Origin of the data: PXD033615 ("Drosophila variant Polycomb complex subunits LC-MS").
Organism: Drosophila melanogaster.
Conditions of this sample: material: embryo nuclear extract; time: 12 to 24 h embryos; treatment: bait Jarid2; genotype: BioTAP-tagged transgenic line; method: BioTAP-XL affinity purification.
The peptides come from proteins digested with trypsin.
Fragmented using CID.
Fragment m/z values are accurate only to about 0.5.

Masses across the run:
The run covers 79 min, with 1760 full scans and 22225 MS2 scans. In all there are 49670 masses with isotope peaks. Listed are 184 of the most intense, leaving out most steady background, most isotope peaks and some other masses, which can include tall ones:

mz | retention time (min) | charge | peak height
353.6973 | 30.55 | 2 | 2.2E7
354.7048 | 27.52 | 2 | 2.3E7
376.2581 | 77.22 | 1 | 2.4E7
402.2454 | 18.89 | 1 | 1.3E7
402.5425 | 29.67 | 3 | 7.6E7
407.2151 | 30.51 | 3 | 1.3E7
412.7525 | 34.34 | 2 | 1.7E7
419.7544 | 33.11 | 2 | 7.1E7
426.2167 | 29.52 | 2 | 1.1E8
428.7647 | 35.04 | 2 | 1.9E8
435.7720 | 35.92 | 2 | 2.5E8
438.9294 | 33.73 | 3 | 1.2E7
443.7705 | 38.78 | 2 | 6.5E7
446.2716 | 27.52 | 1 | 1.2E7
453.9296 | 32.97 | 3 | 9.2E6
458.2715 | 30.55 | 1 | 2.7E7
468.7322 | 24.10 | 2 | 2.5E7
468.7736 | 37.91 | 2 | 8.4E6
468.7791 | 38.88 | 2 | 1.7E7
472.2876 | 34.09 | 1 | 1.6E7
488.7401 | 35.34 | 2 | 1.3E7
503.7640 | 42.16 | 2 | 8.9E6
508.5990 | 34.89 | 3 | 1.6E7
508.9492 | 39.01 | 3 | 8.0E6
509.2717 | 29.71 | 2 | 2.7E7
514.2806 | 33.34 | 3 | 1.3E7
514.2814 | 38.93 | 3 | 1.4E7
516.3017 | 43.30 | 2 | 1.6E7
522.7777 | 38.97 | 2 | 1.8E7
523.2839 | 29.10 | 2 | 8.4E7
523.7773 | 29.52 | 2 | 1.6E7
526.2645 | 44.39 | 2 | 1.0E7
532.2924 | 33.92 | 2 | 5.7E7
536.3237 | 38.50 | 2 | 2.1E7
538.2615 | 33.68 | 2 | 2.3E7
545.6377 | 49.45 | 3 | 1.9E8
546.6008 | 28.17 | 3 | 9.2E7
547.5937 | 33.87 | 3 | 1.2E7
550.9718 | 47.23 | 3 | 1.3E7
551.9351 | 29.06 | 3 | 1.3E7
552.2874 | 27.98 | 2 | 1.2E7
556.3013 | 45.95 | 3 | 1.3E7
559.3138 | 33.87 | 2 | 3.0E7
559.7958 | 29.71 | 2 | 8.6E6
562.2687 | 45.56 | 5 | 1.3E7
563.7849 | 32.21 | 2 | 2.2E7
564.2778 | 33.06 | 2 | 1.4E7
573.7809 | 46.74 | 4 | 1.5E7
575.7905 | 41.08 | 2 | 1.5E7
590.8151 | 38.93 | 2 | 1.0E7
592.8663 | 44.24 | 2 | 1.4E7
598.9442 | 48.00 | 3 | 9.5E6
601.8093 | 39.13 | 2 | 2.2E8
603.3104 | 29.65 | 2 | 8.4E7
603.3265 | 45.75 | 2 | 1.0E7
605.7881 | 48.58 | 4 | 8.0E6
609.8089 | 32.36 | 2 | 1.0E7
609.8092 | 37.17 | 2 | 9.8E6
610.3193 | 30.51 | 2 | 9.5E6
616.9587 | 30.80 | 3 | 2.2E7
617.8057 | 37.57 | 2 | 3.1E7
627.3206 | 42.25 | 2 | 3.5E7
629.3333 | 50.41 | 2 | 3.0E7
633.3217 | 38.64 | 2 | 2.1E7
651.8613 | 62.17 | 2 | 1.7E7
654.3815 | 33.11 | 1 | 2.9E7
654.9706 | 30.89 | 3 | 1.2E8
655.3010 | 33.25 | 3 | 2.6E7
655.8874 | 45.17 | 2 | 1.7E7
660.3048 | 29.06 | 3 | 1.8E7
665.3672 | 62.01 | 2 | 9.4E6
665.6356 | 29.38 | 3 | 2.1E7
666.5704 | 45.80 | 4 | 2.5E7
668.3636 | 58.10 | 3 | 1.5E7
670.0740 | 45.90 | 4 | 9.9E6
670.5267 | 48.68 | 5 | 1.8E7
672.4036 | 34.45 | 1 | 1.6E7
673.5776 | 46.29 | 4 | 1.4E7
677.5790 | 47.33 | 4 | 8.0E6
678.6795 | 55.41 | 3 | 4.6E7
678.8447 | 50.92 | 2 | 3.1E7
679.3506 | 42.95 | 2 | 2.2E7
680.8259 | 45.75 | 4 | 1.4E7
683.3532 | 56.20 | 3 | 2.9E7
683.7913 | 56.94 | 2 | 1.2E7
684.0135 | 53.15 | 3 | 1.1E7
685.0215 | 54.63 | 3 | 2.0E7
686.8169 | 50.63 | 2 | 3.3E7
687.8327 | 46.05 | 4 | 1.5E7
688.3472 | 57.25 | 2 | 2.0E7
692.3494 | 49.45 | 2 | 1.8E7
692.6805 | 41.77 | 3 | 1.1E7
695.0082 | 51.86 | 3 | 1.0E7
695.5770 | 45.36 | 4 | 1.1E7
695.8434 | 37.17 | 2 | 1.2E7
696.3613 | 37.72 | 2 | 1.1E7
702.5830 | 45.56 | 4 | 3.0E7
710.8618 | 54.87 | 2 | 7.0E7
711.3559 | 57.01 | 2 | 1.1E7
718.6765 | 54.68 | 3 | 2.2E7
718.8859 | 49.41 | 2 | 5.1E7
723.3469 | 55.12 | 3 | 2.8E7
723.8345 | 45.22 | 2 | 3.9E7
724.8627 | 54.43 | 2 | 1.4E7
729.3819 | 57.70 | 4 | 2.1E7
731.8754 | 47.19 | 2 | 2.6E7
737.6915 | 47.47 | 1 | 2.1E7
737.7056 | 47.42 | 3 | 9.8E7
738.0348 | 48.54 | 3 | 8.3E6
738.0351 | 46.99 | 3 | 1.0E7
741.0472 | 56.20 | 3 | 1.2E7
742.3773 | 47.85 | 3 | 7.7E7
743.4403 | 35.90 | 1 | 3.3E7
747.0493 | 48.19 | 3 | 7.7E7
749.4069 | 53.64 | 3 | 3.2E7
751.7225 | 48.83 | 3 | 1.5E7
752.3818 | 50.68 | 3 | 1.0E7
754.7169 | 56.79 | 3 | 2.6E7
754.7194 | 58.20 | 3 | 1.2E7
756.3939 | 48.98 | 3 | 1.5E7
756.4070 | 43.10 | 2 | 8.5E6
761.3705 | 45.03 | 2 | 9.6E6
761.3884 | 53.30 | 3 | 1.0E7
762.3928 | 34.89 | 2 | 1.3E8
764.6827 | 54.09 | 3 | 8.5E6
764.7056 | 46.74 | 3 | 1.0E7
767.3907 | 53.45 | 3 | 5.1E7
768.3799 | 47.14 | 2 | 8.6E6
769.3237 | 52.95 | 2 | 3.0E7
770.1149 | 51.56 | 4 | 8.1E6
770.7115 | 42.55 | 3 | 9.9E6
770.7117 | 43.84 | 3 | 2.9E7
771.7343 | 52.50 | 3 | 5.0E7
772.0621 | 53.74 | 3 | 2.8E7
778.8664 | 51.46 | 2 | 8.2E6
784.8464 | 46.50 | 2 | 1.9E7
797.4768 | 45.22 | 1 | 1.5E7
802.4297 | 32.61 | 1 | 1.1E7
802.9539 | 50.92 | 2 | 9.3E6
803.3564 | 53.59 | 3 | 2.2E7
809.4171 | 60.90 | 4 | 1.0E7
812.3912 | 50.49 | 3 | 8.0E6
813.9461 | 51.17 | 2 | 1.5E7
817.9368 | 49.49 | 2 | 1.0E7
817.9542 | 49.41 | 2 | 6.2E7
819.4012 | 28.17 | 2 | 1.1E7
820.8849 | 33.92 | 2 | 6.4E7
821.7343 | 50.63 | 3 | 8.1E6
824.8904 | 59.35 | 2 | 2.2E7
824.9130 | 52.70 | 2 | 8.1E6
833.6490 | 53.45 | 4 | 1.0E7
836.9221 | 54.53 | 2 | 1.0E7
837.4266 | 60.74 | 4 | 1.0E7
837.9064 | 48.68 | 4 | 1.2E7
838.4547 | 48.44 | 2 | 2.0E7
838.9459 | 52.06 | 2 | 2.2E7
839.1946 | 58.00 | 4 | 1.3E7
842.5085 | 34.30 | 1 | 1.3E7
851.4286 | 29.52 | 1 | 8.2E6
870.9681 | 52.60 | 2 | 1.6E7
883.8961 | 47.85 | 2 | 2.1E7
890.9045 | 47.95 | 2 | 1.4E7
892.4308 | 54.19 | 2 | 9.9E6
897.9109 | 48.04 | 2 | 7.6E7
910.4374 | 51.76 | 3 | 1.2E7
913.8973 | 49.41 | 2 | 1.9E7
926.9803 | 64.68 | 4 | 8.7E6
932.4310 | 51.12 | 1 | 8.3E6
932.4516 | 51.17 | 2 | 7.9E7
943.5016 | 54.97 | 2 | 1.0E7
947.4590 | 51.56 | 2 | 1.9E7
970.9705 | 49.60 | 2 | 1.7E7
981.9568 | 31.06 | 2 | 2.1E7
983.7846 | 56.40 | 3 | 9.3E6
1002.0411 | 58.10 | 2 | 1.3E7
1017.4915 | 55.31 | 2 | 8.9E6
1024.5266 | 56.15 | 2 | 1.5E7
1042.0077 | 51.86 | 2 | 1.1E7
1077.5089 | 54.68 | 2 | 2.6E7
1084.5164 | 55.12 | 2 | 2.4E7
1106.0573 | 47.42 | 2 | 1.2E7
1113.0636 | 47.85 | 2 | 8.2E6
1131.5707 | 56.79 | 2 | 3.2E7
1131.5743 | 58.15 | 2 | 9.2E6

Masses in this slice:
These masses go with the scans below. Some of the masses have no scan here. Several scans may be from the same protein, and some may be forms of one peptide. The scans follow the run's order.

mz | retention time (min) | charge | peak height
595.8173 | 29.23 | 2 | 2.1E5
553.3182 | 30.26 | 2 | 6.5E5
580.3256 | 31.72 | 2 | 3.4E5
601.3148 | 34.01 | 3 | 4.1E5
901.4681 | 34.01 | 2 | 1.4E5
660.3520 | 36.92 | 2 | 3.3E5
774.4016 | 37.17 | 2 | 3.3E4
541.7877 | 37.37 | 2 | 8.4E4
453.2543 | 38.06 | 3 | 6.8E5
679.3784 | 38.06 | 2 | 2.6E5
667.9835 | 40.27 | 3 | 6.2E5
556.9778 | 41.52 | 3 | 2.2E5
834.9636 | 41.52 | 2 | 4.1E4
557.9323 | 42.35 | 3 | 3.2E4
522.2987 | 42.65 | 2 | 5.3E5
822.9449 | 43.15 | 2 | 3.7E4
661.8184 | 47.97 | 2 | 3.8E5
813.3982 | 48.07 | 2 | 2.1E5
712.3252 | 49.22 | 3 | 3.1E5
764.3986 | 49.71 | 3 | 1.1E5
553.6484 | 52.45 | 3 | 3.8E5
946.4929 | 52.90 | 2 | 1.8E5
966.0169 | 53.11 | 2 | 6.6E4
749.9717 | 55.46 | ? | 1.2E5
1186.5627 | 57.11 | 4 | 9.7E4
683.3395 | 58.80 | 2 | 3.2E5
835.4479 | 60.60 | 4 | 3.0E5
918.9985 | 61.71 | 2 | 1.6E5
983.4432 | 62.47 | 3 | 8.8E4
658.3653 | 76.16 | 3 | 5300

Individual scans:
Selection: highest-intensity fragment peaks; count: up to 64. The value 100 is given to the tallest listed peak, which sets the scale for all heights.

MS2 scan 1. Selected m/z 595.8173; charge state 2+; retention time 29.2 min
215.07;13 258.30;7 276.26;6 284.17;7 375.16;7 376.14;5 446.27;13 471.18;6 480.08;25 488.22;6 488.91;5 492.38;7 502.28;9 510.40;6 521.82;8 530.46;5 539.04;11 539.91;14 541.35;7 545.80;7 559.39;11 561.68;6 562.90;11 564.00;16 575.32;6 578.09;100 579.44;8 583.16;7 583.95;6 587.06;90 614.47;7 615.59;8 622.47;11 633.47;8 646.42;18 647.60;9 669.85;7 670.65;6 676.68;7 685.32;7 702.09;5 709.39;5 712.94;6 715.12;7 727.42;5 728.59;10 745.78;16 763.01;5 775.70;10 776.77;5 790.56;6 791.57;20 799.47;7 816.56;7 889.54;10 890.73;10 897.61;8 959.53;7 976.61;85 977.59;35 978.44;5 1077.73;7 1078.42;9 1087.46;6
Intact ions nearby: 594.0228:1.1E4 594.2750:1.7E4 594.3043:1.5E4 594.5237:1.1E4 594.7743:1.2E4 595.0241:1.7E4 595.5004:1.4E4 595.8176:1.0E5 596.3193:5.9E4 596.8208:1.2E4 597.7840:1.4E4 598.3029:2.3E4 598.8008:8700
Ion assignments: 276.26 y2+ +EK | 375.16 y3+ +V | 446.27 y4+ +A | 559.39 y5+ +L | 646.42 y6+ +S | 775.70 y7+ +E | 889.54 y8+ +N | 976.61 y9+ +S | 488.91 y9++ | 1077.73 y10+ +T | 215.07 b2+ +IT | 816.56 b8+ | 258.30 y2-H2O+ | 541.35 y5-H2O+ | 959.53 y9-NH3+ | 480.08 y9-H2O++ | 284.17 b3-H2O+ | 614.47 b6-H2O+ | 727.42 b7-H2O+ | 799.47 b8-NH3+ | 897.61 b9-H2O+ | 587.06 p-H2O++ | 647.60 y6+ isotope | 776.77 y7+ isotope | 977.59 y9+ isotope
Potential peptides:
* ITSNESLAVEK - 99%
From: Jumonji, AT rich interactive domain protein 2 (Jarid2, Q9VT00)

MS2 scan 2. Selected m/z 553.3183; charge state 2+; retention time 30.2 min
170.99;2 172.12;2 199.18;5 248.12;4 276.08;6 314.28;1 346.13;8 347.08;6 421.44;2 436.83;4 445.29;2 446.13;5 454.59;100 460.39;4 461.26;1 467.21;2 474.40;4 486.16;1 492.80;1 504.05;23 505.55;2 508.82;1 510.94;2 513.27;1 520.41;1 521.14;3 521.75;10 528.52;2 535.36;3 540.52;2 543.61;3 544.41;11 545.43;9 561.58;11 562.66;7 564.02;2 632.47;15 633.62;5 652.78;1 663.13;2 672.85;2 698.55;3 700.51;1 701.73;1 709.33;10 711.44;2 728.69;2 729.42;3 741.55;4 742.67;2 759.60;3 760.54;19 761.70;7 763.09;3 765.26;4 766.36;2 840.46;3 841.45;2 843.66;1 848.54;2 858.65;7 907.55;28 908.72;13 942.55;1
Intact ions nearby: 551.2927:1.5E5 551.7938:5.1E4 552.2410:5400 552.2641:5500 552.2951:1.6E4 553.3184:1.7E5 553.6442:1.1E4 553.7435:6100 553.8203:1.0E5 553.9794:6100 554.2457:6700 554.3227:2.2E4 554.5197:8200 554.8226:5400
Ion assignments: 248.12 y2+ +TK | 460.39 y4+ +LV | 561.58 y5+ +T | 632.47 y6+ +A | 760.54 y7+ +Q | 907.55 y8+ +M(ox) | 454.59 y8++ | 504.05 y9++ +V | 199.18 b2+ +VV | 346.13 b3+ +M(ox) | 474.40 b4+ +Q | 759.60 b7+ +ATL | 858.65 b8+ +V | 741.55 b7-H2O+ | 840.46 b8-H2O+ | 461.26 y4+ isotope | 633.62 y6+ isotope | 742.67 b7-H2O+ isotope | 761.70 y7+ isotope | 908.72 y8+ isotope
Potential peptides:
* VVM(ox)QATLVTK - 99%
From: Jumonji, AT rich interactive domain protein 2 (Jarid2, Q9VT00)

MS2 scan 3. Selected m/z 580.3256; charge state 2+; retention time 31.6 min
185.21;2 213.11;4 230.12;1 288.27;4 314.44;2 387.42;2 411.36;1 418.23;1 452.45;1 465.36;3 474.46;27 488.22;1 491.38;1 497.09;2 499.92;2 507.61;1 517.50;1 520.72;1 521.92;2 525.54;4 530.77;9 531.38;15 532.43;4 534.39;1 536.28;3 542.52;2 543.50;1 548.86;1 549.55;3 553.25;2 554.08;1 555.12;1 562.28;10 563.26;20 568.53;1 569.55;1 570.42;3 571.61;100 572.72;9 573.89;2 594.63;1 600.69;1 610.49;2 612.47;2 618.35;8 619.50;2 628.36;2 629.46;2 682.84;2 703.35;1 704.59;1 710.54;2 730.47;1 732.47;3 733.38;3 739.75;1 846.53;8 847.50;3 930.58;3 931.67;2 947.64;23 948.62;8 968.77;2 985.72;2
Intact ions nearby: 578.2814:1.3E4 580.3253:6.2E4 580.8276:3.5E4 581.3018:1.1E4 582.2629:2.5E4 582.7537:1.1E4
Ion assignments: 288.27 y2+ +LR | 474.46 y4+ +SV | 531.38 y5+ +G | 618.35 y6+ +S | 732.47 y7+ +N | 846.53 y8+ +N | 947.64 y9+ +T | 530.77 y10++ +L | 213.11 b2+ +VL | 314.44 b3+ +T | 985.72 b10+ | 930.58 y9-NH3+ | 571.61 p-H2O++ | 532.43 y5+ isotope | 619.50 y6+ isotope | 847.50 y8+ isotope | 931.67 y9-NH3+ isotope | 948.62 y9+ isotope
Potential peptides:
* VLTNNSGSVLR - 99%
From: Jumonji, AT rich interactive domain protein 2 (Jarid2, Q9VT00)

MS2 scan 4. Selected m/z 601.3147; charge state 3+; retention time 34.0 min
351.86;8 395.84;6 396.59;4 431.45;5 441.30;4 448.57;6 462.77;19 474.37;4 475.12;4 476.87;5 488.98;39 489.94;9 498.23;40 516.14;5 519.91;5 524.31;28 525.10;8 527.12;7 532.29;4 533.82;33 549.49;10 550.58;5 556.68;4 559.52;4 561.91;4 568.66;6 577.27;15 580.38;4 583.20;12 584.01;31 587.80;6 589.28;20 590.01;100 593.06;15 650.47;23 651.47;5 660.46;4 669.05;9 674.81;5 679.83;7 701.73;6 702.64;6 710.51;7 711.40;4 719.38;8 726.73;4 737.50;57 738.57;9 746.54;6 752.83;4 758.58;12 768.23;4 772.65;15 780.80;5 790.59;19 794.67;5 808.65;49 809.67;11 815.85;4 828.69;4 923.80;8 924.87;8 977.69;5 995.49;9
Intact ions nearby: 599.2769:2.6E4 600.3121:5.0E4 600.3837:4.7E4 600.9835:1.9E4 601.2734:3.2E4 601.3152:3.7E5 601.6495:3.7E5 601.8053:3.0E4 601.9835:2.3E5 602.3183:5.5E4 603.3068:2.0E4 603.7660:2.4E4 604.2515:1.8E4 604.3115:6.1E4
Ion assignments: 448.57 y4+ | 549.49 y5+ +T | 650.47 y6+ +T | 737.50 y7+ +S | 808.65 y8+ +A | 794.67 y16++ | 923.80 b9+ | 577.27 b12++ +AAS | 828.69 b17++ | 669.05 b14-H2O++ | 488.98 b10-H2O++ or y10-H2O++ | 498.23 y10++ or b10++ | 790.59 b8-H2O+ or y8-H2O+ | 550.58 y5+ isotope | 651.47 y6+ isotope | 738.57 y7+ isotope | 809.67 y8+ isotope
Potential peptides:
* TLLHAASNDAASTTTSLK - 99%
From: Jumonji, AT rich interactive domain protein 2 (Jarid2, Q9VT00)

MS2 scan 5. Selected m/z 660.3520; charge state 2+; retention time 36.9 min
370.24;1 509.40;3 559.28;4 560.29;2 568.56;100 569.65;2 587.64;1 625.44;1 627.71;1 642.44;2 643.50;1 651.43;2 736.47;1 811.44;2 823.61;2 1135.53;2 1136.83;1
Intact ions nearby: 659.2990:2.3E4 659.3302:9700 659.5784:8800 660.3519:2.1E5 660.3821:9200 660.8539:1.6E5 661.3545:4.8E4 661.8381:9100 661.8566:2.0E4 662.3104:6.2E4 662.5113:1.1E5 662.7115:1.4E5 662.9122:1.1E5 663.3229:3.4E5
Ion assignments: 509.40 y4+ | 823.61 y8+ | 568.56 y12++ | 811.44 b10+ | 559.28 y12-H2O++ | 651.43 p-H2O++
Potential peptides:
* ALPGSASGAVSFQK - 90%
From: Jumonji, AT rich interactive domain protein 2 (Jarid2, Q9VT00)

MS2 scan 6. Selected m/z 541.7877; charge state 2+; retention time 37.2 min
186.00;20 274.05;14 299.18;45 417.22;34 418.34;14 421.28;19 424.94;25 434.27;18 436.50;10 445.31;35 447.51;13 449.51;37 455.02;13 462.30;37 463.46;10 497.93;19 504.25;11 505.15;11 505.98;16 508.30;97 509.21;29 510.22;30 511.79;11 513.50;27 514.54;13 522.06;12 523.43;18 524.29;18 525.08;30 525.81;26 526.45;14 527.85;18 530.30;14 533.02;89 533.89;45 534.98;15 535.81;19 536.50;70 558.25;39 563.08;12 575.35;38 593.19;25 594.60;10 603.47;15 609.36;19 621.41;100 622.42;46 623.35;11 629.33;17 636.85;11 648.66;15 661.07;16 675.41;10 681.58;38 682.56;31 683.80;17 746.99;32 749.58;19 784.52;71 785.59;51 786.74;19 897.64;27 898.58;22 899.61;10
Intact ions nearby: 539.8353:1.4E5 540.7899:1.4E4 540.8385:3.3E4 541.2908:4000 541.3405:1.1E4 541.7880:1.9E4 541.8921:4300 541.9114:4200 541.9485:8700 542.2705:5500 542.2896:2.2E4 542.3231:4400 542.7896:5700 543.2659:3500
Ion assignments: 421.28 y3+ +M(ox)VR | 508.30 y4+ +S | 621.41 y5+ +I | 784.52 y6+ +Y | 897.64 y7+ +L | 449.51 y7++ | 186.00 b2+ +AN | 299.18 b3+ +L | 462.30 b4+ +Y | 575.35 b5+ +I | 445.31 b4-NH3+ | 533.02 p-H2O++ | 463.46 b4+ isotope | 509.21 y4+ isotope | 622.42 y5+ isotope
Potential peptides:
* ANLYISM(ox)VR - 99%
From: Jumonji, AT rich interactive domain protein 2 (Jarid2, Q9VT00)

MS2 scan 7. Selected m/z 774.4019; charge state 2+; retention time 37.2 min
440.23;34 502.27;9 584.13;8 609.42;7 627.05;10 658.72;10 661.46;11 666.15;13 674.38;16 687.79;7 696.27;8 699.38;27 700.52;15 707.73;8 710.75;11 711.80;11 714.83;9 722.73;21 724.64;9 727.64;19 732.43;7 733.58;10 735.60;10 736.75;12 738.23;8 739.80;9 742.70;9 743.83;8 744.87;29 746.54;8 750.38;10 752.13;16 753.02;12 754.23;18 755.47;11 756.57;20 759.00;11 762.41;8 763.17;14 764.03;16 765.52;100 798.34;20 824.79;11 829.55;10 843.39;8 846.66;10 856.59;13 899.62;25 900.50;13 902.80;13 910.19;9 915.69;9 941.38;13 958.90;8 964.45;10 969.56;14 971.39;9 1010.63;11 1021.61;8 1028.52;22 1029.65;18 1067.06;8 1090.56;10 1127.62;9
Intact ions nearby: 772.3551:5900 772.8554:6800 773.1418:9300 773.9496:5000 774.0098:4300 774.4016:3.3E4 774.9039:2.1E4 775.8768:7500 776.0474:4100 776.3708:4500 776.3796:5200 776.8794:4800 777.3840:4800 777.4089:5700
Ion assignments: 440.23 y4+ | 699.38 y7+ +DGS | 798.34 y8+ +V | 899.62 y9+ +T | 1028.52 y10+ +E | 1127.62 y11+ +V | 696.27 y13++ +TY | 750.38 b7+ | 964.45 b9+ +VD | 1021.61 b10+ +G | 502.27 b5-H2O+ | 732.43 b7-H2O+ | 1090.56 b11-H2O+ | 765.52 p-H2O++ | 700.52 y7+ isotope | 900.50 y9+ isotope | 1029.65 y10+ isotope
Potential peptides:
* VGTYVETVDGSPPVK - 99%
From: Integrator complex subunit 4 (IntS4, Q9W3E1)

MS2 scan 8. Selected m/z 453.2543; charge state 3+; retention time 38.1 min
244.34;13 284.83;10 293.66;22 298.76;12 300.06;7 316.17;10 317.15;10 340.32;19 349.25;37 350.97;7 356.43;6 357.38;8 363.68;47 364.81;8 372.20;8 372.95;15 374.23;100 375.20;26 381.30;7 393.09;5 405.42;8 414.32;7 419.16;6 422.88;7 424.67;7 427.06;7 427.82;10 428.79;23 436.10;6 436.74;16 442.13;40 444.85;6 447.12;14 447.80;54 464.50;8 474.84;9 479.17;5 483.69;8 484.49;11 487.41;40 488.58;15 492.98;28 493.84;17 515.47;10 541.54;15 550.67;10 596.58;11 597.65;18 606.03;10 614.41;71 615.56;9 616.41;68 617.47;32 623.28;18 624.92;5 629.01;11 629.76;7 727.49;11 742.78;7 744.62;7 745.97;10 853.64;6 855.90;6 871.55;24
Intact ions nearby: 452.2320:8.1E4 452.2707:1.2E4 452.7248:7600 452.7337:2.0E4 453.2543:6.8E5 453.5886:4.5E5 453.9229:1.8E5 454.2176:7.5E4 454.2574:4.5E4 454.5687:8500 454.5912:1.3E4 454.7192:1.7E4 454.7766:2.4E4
Ion assignments: 374.23 y4+ | 487.41 y5+ +L | 244.34 y5++ | 616.41 y6+ +E | 744.62 y7+ +Q | 372.95 y7++ | 541.54 y10++ +HTV | 414.32 b3+ +LYH | 515.47 b4+ +T | 614.41 b5+ +V | 871.55 b7+ +QE | 492.98 b8++ +L | 727.49 y7-NH3+ | 375.20 y4+ isotope | 488.58 y5+ isotope | 615.56 b5+ isotope | 617.47 y6+ isotope
Potential peptides:
* LYHTVQELGGLK - 99%
From: Jumonji, AT rich interactive domain protein 2 (Jarid2, Q9VT00)

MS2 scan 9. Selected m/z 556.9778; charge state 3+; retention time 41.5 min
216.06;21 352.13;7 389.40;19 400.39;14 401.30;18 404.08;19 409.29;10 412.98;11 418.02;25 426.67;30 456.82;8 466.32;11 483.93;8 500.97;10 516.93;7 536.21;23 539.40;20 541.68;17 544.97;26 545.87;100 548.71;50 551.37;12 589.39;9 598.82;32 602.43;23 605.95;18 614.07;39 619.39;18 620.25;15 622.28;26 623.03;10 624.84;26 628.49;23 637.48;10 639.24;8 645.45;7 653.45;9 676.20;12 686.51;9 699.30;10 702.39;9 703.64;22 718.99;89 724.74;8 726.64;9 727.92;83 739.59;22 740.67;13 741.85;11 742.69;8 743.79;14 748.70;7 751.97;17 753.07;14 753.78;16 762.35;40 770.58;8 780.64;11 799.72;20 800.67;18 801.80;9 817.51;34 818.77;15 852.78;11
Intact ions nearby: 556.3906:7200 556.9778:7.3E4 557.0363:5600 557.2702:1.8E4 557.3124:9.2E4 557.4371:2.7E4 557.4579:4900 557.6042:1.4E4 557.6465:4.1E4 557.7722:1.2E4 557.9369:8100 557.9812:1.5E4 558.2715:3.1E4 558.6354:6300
Ion assignments: 602.43 y5+ | 352.13 y6++ +T | 817.51 y7+ +N | 739.59 b7+ | 483.93 b9++ +LN | 762.35 b14++ | 686.51 y6-NH3+ | 409.29 y7++ or b4-NH3+ | 703.64 y6+ or b13-H2O++ | 551.37 p-H2O+++ | 740.67 b7+ isotope
Potential peptides:
* SKPLPESLNTNELVK - 99%
From: Jumonji, AT rich interactive domain protein 2 (Jarid2, Q9VT00)

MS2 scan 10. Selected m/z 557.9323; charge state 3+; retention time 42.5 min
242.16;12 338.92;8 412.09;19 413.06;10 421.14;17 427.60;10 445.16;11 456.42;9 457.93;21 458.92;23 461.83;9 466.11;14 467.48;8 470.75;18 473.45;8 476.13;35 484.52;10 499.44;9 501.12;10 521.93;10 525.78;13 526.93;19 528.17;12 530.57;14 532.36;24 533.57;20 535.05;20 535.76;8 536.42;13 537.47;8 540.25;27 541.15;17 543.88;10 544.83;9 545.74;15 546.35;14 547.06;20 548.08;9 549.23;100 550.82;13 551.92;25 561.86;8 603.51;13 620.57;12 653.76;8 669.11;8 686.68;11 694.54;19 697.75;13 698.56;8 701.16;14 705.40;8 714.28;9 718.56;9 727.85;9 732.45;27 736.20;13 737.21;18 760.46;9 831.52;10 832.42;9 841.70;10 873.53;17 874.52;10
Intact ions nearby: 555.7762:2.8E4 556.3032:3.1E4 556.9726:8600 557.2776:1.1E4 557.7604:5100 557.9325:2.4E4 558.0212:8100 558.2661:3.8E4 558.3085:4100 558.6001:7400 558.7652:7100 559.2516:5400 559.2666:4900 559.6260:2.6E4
Ion assignments: 532.36 y4+ | 603.51 y5+ +A | 732.45 y6+ +E | 831.52 y7+ +V | 421.14 b7++ | 470.75 b8++ +V | 338.92 b6-H2O++
Potential peptides:
* HDDPTQM(ox)VEAPIFR - 55%
From: Jumonji, AT rich interactive domain protein 2 (Jarid2, Q9VT00), if the peptide is right

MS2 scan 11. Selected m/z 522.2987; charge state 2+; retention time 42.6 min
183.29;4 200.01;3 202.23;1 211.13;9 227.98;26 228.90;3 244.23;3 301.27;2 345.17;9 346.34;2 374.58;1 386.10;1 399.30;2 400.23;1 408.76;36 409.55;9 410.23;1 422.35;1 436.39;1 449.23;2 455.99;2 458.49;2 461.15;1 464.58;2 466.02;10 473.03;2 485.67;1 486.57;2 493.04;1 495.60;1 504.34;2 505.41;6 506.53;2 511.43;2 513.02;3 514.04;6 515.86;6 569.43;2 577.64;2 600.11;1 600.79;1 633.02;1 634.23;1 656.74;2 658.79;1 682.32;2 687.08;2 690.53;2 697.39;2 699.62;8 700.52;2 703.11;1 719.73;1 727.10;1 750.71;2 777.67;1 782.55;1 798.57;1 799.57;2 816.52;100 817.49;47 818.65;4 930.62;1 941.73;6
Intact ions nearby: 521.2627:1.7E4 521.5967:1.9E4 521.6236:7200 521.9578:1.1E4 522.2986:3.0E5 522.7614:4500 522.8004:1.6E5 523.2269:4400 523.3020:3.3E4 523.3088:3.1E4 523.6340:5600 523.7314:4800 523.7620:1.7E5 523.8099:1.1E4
Ion assignments: 244.23 y2+ +PK | 345.17 y3+ +T | 458.49 y4+ +L | 816.52 y7+ +PNF | 408.76 y7++ | 466.02 y8++ +N | 227.98 b2+ +IN | 699.62 b6+ | 211.13 b2-NH3+ | 569.43 b5-NH3+ | 700.52 b6+ isotope | 817.49 y7+ isotope
Potential peptides:
* INPNFLTPK - 99%
From: Jumonji, AT rich interactive domain protein 2 (Jarid2, Q9VT00)

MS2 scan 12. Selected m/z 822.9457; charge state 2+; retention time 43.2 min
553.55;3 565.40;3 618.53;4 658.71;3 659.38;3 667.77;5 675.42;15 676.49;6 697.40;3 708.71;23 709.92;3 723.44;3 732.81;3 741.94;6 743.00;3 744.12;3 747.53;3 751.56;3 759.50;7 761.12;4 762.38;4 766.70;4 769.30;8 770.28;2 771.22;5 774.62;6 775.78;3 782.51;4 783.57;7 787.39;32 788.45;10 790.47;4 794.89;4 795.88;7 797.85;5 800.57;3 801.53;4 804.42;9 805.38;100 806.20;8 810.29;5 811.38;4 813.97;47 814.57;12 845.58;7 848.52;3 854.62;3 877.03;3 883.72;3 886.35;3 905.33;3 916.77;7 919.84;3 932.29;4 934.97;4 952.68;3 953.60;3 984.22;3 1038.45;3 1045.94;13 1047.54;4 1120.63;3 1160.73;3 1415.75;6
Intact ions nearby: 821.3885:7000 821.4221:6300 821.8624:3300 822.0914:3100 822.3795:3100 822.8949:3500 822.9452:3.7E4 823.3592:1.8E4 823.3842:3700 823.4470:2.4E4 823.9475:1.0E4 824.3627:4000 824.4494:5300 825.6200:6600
Ion assignments: 618.53 y6+ | 675.42 y7+ +G | 774.62 y8+ +V | 845.58 y9+ +A | 916.77 y10+ +A | 1045.94 y11+ +E | 1415.75 y15+ | 708.71 y15++ | 800.57 b8+ | 782.51 b8-H2O+ | 952.68 b10-H2O+ | 813.97 p-H2O++ | 676.49 y7+ isotope | 775.78 y8+ isotope
Potential peptides:
* QTPSSVEAAVGGTVTIK - 99%

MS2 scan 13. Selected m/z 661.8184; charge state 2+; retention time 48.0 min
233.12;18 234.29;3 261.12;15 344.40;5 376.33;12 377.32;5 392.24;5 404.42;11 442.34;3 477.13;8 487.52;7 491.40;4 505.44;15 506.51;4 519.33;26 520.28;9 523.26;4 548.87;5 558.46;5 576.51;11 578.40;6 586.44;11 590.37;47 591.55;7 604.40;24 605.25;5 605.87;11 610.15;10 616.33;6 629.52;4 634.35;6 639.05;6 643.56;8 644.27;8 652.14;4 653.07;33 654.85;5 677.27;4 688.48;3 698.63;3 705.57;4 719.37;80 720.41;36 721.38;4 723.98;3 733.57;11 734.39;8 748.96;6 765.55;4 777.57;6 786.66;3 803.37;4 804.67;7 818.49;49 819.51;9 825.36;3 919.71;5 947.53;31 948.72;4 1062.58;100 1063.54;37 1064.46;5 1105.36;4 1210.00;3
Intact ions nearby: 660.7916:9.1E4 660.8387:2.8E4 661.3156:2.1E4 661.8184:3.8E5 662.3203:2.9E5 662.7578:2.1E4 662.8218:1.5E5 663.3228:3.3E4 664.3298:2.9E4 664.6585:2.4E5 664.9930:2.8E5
Ion assignments: 404.42 y3+ +WAK | 519.33 y4+ +D | 590.37 y5+ +A | 719.37 y6+ +E | 818.49 y7+ +V | 947.53 y8+ +E | 1062.58 y9+ +D | 261.12 b2+ +LF | 376.33 b3+ +D | 505.44 b4+ +E | 604.40 b5+ +V | 733.57 b6+ +E | 586.44 b5-H2O+ | 233.12 a2+ | 653.07 p-H2O++ | 506.51 b4+ isotope | 520.28 y4+ isotope | 591.55 y5+ isotope | 605.25 b5+ isotope | 720.41 y6+ isotope | 819.51 y7+ isotope | 948.72 y8+ isotope | 1063.54 y9+ isotope
Potential peptides:
* LFDEVEADWAK - 99%
From: Jumonji, AT rich interactive domain protein 2 (Jarid2, Q9VT00)

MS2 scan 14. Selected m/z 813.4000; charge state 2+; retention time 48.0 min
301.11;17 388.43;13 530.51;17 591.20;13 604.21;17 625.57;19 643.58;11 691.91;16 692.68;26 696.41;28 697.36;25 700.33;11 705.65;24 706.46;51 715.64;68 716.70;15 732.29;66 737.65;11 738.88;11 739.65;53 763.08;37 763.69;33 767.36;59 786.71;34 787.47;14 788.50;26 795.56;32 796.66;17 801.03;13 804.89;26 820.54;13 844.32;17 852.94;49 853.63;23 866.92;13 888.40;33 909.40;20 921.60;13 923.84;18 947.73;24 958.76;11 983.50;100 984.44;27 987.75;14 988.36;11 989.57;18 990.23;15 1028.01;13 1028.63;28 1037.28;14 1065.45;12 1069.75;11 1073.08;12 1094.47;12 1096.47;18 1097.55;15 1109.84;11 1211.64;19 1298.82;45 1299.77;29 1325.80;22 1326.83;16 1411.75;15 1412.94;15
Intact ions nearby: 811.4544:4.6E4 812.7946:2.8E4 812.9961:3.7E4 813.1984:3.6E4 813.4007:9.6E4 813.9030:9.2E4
Ion assignments: 388.43 y4+ | 705.65 y7+ +TSE | 820.54 y8+ +D | 983.50 y9+ +Y | 1096.47 y10+ +I | 1211.64 y11+ +D | 1298.82 y12+ +S | 1411.75 y13+ +L | 706.46 y13++ | 763.08 y14++ +L | 530.51 b5+ | 643.58 b6+ +I | 921.60 b8+ +YD | 1109.84 b10+ +TS | 1325.80 b12+ +ES | 625.57 b6-H2O+ | 788.50 b7-H2O+ | 984.44 y9+ isotope | 1097.55 y10+ isotope | 1299.77 y12+ isotope | 1326.83 b12+ isotope | 1412.94 y13+ isotope
Potential peptides:
* TLLSDIYDTSESPGK - 99%
From: ATP-dependent RNA helicase p62 (Rm62, P19109)

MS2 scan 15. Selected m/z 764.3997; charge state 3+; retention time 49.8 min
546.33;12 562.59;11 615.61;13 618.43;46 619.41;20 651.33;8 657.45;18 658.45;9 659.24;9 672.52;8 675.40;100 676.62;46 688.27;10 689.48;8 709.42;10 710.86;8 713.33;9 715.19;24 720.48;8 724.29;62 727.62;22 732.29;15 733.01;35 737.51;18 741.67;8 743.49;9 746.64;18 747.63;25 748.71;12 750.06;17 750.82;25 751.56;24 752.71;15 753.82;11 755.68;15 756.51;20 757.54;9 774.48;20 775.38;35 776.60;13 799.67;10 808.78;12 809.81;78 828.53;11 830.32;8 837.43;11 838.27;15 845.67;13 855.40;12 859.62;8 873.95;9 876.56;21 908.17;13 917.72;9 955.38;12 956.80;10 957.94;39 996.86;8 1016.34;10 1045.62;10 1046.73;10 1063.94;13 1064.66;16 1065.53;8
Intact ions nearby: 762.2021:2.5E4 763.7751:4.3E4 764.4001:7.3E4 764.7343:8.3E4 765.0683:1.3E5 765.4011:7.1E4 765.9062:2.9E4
Ion assignments: 618.43 y6+ | 675.40 y7+ +G | 774.48 y8+ +V | 845.67 y9+ +A | 724.29 b14++ | 837.43 b17++ +AVG | 619.41 y6+ isotope
Potential peptides:
* (ac)-ADIVM(ox)TQTPSSVSAAVGGTVTIK - 90%

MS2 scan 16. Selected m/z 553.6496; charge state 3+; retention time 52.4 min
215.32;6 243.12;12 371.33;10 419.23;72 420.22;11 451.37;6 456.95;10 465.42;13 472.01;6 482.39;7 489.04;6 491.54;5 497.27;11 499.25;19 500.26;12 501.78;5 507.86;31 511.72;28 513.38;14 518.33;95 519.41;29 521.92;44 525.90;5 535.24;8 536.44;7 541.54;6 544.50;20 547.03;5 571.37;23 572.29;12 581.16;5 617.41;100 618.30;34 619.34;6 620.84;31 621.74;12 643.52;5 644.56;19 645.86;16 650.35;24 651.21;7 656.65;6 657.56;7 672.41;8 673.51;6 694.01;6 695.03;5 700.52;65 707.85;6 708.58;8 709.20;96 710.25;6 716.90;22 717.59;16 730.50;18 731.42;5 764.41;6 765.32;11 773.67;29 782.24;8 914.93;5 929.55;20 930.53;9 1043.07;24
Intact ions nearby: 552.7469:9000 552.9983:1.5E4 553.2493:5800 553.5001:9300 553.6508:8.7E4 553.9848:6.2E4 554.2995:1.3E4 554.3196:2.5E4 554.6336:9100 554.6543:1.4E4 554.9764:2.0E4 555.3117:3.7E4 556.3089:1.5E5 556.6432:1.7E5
Ion assignments: 419.23 y3+ +FPR | 518.33 y4+ +V | 617.41 y5+ +V | 730.50 y6+ +I | 709.20 y12++ | 773.67 y13++ +E | 243.12 b2+ +IE | 371.33 b3+ +Q | 499.25 b4+ +K | 929.55 b8+ | 465.42 b8++ | 521.92 b9++ +I | 571.37 b10++ +V | 620.84 b11++ +V | 420.22 y3+ isotope | 519.41 y4+ isotope | 618.30 y5+ isotope | 731.42 y6+ isotope | 930.53 b8+ isotope
Potential peptides:
* IEQKPGEFIVVFPR - 99%
From: Jumonji, AT rich interactive domain protein 2 (Jarid2, Q9VT00)

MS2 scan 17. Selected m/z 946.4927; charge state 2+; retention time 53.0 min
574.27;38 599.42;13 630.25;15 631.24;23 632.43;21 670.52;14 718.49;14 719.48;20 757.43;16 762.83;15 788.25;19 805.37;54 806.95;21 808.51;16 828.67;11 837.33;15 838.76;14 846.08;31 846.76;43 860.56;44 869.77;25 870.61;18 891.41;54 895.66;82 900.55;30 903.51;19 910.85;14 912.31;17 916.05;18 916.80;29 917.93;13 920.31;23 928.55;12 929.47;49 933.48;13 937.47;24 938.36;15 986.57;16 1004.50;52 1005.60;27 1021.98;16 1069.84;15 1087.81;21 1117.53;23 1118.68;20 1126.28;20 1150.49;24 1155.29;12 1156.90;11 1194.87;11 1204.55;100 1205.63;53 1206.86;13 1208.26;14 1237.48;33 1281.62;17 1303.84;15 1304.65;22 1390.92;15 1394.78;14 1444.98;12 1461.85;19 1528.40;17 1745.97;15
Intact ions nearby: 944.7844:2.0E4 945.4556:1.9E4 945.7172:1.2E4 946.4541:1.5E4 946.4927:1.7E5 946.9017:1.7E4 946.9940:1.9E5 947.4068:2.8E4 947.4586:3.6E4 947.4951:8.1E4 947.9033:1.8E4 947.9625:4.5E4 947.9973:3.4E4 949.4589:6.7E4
Ion assignments: 574.27 y5+ | 631.24 y6+ +G | 805.37 y8+ +SS | 933.48 y9+ +Q | 1004.50 y10+ +A | 1117.53 y11+ +L | 1204.55 y12+ +S | 1461.85 y15+ +ASV | 1745.97 b18+ | 757.43 b8-H2O+ | 937.47 p-H2O++ | 1005.60 y10+ isotope | 1118.68 y11+ isotope | 1205.63 y12+ isotope
Potential peptides:
* IFGIASVSLAQSSGPDNTK - 99%
From: Jumonji, AT rich interactive domain protein 2 (Jarid2, Q9VT00)

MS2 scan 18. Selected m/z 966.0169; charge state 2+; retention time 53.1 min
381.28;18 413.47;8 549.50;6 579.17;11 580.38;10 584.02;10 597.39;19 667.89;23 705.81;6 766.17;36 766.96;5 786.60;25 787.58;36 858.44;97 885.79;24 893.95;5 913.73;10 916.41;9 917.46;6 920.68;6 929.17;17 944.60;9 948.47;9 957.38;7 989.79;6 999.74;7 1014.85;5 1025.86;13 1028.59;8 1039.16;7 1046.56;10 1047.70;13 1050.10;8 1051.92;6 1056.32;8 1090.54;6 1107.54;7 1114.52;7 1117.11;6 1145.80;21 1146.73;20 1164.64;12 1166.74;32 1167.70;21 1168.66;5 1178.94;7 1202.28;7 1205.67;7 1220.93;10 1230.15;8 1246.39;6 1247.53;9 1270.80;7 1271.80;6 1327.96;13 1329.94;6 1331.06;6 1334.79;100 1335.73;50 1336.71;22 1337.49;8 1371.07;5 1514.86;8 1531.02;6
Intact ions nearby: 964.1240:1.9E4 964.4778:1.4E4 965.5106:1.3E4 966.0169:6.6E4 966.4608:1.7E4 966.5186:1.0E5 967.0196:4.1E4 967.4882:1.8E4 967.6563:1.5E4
Ion assignments: 786.60 y7+ | 885.79 y8+ +V | 1166.74 y11+ +PAL | 584.02 y11++ | 1334.79 y13+ +PA | 667.89 y13++ | 1531.02 y15+ +PV | 766.17 y15++ | 858.44 y17++ +PS | 597.39 b6+ | 1046.56 b11+ | 1145.80 b12+ +V | 579.17 b6-H2O+ | 1028.59 b11-H2O+ | 1167.70 y11+ isotope | 1335.73 y13+ isotope
Potential peptides:
* TDPSPVPAPALVPNALSER - 90%
From: Jumonji, AT rich interactive domain protein 2 (Jarid2, Q9VT00)

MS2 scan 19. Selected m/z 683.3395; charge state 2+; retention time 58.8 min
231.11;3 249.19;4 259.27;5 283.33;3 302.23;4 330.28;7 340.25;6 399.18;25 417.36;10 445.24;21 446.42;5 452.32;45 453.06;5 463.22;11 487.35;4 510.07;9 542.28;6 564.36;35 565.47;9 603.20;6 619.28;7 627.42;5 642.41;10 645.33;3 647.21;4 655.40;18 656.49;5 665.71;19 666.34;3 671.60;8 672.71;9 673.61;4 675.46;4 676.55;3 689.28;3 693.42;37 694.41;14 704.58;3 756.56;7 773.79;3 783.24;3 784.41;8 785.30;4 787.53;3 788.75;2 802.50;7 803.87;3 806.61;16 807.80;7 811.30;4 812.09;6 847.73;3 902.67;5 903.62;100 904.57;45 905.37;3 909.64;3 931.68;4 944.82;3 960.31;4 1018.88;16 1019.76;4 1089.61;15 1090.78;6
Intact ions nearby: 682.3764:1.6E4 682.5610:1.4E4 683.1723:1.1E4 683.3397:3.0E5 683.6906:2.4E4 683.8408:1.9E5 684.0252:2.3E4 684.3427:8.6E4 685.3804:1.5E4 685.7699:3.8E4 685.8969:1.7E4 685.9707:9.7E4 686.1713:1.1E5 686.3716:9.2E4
Ion assignments: 417.36 y3+ +IER | 564.36 y4+ +F | 693.42 y5+ +E | 806.61 y6+ +I | 903.62 y7+ +P | 452.32 y7++ | 510.07 y8++ +D | 1089.61 y9+ +A | 463.22 b4+ | 802.50 b7+ +PIE | 675.46 y5-H2O+ | 259.27 b2-H2O+ | 330.28 b3-H2O+ | 445.24 b4-H2O+ | 542.28 b5-H2O+ | 655.40 b6-H2O+ | 784.41 b7-H2O+ | 249.19 a2+ | 446.42 b4-H2O+ isotope | 565.47 y4+ isotope | 656.49 b6-H2O+ isotope | 694.41 y5+ isotope | 785.30 b7-H2O+ isotope | 807.80 y6+ isotope | 904.57 y7+ isotope | 1090.78 y9+ isotope
Potential peptides:
* EFADPIEFIER - 99%
From: Jumonji, AT rich interactive domain protein 2 (Jarid2, Q9VT00)

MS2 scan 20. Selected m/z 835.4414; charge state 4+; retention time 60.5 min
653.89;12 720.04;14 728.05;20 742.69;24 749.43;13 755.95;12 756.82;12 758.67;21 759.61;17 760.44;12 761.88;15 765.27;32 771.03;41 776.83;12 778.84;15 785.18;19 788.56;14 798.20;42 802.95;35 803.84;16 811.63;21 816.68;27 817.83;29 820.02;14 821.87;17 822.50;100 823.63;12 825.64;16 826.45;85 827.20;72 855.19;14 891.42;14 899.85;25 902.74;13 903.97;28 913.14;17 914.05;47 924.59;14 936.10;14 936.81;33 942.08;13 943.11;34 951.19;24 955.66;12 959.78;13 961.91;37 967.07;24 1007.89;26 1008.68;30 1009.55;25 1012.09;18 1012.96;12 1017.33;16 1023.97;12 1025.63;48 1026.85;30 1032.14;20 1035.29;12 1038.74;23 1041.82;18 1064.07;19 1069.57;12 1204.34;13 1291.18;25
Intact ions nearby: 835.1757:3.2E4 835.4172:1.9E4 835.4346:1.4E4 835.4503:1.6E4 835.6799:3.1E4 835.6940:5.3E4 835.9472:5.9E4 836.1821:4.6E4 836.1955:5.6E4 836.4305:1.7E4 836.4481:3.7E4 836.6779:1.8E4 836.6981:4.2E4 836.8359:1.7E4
Ion assignments: none
Potential peptides: no reliable match

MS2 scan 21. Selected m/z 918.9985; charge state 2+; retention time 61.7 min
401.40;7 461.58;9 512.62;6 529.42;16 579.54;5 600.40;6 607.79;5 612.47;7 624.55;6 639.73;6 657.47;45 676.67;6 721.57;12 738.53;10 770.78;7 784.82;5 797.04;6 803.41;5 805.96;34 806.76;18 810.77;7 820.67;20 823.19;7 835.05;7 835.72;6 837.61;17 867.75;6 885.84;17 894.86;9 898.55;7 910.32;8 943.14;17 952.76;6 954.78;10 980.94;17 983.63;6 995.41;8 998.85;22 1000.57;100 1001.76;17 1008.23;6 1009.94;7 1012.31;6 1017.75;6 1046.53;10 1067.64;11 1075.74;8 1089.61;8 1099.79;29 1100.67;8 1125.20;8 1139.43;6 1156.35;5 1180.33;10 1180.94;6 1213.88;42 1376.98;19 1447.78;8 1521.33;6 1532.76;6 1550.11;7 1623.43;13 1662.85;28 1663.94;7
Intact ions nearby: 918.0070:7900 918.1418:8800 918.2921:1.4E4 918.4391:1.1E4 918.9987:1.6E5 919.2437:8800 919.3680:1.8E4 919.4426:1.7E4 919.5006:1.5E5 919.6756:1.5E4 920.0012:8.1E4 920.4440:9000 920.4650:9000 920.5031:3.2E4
Ion assignments: 401.40 y3+ +LIR | 529.42 y4+ +Q | 657.47 y5+ +Q | 770.78 y6+ +I | 885.84 y7+ +D | 1000.57 y8+ +D | 1099.79 y9+ +V | 1213.88 y10+ +N | 1376.98 y11+ +Y | 1447.78 y12+ +A | 805.96 y13++ +Y | 461.58 b4+ | 624.55 b5+ +Y | 738.53 b6+ +N | 837.61 b7+ +V | 952.76 b8+ +D | 1067.64 b9+ +D | 1180.94 b10+ +I | 1550.11 b13+ +QQL | 1662.85 b14+ +I | 867.75 y7-H2O+ | 983.63 y8-NH3+ | 721.57 b6-NH3+ | 820.67 b7-NH3+ | 1532.76 b13-NH3+ | 910.32 p-H2O++ | 1001.76 y8+ isotope | 1100.67 y9+ isotope | 1663.94 b14+ isotope
Potential peptides:
* LIYAYNVDDIQQLIR - 99%
From: Jumonji, AT rich interactive domain protein 2 (Jarid2, Q9VT00)

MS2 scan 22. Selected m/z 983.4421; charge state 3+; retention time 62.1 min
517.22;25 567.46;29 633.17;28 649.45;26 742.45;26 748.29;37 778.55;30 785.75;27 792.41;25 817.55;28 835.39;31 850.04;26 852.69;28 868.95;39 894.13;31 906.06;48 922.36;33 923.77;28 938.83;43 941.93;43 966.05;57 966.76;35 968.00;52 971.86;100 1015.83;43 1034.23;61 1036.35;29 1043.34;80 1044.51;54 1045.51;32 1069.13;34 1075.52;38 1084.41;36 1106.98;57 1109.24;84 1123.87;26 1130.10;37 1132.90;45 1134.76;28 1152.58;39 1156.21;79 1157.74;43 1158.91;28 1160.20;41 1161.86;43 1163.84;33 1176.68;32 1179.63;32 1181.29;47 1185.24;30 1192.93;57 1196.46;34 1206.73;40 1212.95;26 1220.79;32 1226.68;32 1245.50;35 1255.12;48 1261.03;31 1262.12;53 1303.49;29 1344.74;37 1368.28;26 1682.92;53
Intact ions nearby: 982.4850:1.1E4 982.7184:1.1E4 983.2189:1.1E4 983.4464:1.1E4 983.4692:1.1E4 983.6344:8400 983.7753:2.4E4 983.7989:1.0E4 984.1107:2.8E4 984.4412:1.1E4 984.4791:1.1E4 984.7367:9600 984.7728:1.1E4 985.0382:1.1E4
Ion assignments: none
Potential peptides: no peptide assigned

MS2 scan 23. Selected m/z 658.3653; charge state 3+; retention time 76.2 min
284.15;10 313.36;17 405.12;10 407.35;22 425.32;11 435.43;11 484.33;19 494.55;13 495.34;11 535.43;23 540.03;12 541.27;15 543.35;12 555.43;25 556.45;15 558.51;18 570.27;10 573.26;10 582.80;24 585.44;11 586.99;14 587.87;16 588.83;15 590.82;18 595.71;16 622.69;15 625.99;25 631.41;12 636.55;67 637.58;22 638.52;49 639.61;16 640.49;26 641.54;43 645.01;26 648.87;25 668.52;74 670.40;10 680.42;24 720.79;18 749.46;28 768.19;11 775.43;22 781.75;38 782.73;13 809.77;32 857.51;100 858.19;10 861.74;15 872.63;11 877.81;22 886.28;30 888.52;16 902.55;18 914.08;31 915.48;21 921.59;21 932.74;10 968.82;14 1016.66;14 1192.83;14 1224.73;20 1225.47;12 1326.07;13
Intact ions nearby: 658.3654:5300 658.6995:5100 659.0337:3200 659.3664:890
Ion assignments: 407.35 y3+ +M(ox)LK | 535.43 y4+ +Q | 636.55 y5+ +T | 749.46 y6+ +L | 1192.83 y9+ +WEQ | 313.36 b3+ +IAQ | 555.43 b5+ +IE | 668.52 b6+ +L | 781.75 b7+ +I | 484.33 b8++ +W | 1224.73 b10+ +EQ | 857.51 b14++ | 914.08 b15++ +L | 886.28 y14-H2O++ | 540.03 b9-H2O++ | 640.49 a6+ | 637.58 y5+ isotope | 782.73 b7+ isotope
Potential peptides:
* IAQIELIWEQLTQM(ox)LK - 99%
From: Spectrin beta chain (beta-Spec, Q00963)

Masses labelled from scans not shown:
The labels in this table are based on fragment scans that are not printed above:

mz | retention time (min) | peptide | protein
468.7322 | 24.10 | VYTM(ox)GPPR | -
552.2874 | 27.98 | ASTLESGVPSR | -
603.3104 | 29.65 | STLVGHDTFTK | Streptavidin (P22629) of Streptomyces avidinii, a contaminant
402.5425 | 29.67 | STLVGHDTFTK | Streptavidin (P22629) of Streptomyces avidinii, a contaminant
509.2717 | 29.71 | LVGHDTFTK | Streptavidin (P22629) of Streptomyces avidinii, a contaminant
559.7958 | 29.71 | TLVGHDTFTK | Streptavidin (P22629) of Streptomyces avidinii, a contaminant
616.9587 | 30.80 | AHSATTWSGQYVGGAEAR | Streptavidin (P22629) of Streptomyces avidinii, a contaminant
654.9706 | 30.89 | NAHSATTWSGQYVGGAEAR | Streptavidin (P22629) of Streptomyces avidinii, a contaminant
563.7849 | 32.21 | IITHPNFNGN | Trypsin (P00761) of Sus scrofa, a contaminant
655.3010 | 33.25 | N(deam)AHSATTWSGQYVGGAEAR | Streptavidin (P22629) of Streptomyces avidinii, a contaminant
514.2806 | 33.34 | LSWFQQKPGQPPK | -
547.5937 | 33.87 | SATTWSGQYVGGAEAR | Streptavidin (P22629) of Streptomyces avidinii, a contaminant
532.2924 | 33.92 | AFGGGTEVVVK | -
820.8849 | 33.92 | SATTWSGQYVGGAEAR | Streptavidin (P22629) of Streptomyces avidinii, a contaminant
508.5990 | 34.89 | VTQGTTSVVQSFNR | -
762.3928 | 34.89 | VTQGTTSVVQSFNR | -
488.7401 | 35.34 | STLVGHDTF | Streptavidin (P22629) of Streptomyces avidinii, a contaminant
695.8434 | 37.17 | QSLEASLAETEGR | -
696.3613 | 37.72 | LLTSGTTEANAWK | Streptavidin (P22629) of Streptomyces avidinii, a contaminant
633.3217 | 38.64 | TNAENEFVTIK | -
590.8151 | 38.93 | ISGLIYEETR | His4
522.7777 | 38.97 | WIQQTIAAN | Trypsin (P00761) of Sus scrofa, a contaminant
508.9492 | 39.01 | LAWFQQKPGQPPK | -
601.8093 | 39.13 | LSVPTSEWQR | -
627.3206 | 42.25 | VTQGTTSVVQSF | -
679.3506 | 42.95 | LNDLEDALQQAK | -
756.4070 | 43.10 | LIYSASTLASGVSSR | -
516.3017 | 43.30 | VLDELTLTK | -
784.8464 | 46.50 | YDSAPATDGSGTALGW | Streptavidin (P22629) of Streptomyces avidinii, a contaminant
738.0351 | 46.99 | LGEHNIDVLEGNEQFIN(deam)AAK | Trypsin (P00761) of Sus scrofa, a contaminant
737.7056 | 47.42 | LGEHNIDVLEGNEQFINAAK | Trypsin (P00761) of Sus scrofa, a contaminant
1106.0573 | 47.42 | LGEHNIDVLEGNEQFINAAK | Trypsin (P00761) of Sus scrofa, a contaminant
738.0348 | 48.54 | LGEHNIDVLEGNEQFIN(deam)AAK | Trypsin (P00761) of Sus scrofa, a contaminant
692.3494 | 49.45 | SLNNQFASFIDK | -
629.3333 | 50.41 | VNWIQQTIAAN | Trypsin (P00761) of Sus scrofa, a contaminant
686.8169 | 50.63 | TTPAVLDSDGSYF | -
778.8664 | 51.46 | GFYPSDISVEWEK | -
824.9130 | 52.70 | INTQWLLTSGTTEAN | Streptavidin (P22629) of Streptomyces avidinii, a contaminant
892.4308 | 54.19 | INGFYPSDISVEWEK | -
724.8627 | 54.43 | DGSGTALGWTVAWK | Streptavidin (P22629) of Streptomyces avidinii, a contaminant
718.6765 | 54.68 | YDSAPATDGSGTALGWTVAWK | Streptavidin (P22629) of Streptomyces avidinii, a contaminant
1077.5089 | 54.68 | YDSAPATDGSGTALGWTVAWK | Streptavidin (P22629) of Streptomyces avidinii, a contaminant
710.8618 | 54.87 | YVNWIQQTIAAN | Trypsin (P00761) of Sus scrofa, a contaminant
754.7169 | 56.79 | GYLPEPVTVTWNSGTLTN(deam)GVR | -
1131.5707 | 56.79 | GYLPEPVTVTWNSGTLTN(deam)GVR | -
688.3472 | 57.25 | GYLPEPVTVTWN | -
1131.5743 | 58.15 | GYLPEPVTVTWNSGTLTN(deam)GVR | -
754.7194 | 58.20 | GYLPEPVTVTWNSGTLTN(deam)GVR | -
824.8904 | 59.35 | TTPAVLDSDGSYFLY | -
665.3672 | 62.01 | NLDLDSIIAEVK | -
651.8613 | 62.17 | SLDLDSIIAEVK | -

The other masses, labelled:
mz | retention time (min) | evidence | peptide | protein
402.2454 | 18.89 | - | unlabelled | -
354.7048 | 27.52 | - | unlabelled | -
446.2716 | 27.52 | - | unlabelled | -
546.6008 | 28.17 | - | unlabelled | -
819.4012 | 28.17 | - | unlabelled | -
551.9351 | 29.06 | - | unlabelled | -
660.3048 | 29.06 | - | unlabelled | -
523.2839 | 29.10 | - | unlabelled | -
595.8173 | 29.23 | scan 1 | ITSNESLAVEK | Jarid2
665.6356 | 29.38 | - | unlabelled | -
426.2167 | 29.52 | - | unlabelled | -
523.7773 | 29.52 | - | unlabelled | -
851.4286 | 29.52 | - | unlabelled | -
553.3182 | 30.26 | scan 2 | VVM(ox)QATLVTK | Jarid2
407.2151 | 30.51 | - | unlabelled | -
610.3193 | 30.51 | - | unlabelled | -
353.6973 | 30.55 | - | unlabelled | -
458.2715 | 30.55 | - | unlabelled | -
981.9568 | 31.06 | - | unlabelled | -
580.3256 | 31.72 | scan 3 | VLTNNSGSVLR | Jarid2
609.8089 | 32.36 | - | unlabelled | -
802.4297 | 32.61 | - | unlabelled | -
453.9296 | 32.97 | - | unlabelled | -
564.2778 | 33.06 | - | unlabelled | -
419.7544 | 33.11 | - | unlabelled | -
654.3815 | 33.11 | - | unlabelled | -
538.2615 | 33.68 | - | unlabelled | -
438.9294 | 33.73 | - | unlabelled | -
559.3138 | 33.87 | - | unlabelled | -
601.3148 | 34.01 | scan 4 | TLLHAASNDAASTTTSLK | Jarid2
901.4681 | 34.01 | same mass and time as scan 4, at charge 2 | TLLHAASNDAASTTTSLK | Jarid2
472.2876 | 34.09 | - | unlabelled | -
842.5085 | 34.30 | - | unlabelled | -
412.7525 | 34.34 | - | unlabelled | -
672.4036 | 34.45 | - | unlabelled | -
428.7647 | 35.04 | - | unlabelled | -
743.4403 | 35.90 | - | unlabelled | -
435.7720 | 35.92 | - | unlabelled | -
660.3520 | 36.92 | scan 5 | ALPGSASGAVSFQK | Jarid2
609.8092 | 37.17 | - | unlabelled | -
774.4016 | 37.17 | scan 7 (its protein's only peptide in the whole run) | VGTYVETVDGSPPVK | IntS4 (rests on one peptide)
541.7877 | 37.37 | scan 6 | ANLYISM(ox)VR | Jarid2
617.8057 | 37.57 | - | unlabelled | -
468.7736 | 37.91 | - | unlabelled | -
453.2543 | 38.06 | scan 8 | LYHTVQELGGLK | Jarid2
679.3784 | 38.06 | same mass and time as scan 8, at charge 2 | LYHTVQELGGLK | Jarid2
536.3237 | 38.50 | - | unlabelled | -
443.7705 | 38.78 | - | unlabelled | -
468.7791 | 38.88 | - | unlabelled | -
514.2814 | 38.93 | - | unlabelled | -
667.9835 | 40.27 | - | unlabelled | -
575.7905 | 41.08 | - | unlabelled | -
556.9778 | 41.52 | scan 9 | SKPLPESLNTNELVK | Jarid2
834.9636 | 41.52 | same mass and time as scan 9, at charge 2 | SKPLPESLNTNELVK | Jarid2
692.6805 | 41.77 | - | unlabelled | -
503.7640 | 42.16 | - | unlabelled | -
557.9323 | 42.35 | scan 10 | HDDPTQM(ox)VEAPIFR (uncertain) | Jarid2, if the peptide is right
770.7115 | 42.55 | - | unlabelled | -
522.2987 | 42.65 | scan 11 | INPNFLTPK | Jarid2
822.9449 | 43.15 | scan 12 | QTPSSVEAAVGGTVTIK | -
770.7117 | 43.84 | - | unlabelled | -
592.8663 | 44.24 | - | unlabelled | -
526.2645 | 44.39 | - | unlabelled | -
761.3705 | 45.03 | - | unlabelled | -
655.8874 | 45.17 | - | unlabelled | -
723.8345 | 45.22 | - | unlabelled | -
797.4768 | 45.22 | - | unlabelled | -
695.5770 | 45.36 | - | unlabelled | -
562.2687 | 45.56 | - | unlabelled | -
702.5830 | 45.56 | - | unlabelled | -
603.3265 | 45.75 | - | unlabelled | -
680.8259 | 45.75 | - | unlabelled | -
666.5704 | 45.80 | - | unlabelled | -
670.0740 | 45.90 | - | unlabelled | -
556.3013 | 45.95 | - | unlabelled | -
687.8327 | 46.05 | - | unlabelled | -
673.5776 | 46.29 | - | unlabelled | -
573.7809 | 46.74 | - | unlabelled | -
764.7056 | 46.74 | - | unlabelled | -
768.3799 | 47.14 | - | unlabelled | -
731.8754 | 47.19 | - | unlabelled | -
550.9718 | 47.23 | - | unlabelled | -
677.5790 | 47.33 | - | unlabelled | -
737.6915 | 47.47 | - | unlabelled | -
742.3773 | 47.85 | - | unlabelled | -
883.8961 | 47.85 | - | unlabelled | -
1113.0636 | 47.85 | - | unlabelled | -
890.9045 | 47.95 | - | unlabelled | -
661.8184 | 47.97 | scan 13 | LFDEVEADWAK | Jarid2
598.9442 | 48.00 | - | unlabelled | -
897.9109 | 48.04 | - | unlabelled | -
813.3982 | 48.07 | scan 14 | TLLSDIYDTSESPGK | Rm62
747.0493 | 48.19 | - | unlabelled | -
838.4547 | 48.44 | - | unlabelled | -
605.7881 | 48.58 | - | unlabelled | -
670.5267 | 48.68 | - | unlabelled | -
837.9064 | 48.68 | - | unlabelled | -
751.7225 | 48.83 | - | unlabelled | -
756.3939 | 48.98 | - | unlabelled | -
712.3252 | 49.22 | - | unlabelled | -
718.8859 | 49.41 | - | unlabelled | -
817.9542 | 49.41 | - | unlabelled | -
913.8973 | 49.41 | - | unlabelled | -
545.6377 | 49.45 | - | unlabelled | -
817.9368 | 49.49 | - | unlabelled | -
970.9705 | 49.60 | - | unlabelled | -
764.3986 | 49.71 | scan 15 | (ac)-ADIVM(ox)TQTPSSVSAAVGGTVTIK | -
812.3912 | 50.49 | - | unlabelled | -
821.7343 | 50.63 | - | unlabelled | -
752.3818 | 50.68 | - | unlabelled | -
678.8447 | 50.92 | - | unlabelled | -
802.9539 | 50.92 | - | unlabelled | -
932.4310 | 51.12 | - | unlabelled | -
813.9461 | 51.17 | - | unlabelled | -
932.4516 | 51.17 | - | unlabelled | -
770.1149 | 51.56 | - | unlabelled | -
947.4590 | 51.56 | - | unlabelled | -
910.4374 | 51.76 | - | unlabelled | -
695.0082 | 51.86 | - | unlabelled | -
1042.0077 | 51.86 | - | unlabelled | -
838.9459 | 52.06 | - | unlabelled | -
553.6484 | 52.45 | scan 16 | IEQKPGEFIVVFPR | Jarid2
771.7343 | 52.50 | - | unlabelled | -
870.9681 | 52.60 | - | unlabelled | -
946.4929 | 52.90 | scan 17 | IFGIASVSLAQSSGPDNTK | Jarid2
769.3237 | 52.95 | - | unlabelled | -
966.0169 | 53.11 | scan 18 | TDPSPVPAPALVPNALSER | Jarid2
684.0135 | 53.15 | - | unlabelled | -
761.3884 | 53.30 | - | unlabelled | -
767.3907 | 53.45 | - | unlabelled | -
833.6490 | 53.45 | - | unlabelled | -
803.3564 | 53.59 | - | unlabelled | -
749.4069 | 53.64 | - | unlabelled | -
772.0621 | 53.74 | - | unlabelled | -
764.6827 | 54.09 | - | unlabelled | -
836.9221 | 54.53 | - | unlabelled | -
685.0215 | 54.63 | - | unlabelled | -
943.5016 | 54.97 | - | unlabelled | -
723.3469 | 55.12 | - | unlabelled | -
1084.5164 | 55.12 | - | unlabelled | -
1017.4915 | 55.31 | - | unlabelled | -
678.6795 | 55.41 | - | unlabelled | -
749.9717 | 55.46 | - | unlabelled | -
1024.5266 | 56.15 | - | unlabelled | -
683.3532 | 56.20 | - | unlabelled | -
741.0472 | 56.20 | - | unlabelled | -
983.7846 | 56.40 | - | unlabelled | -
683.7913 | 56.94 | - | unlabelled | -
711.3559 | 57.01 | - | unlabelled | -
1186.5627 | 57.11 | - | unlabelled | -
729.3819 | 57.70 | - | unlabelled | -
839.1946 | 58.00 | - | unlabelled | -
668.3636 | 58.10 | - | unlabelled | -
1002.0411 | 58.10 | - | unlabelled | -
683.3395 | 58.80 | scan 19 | EFADPIEFIER | Jarid2
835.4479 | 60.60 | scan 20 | unlabelled | -
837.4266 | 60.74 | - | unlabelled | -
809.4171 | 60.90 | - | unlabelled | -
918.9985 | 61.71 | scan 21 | LIYAYNVDDIQQLIR | Jarid2
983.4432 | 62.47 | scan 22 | unlabelled | -
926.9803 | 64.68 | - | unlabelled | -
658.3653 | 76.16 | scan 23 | IAQIELIWEQLTQM(ox)LK | beta-Spec
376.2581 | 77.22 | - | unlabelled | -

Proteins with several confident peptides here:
- Scans 1, 2, 3, 4, 5, 6, 8, 9, 11, 13, 16, 17, 18, 19 and 21: 15 peptides of Jumonji, AT rich interactive domain protein 2 (Jarid2, Q9VT00). These scans cover residues 925-938, 1004-1012, 1159-1177, 1336-1346, 1489-1507, 1612-1621, 1628-1660, 1750-1760, 1842-1853, 1903-1913, 2043-2053, 2150-2163, 2286-2294 and 2322-2336 of its 2351 residues. Scan 10 may belong here too.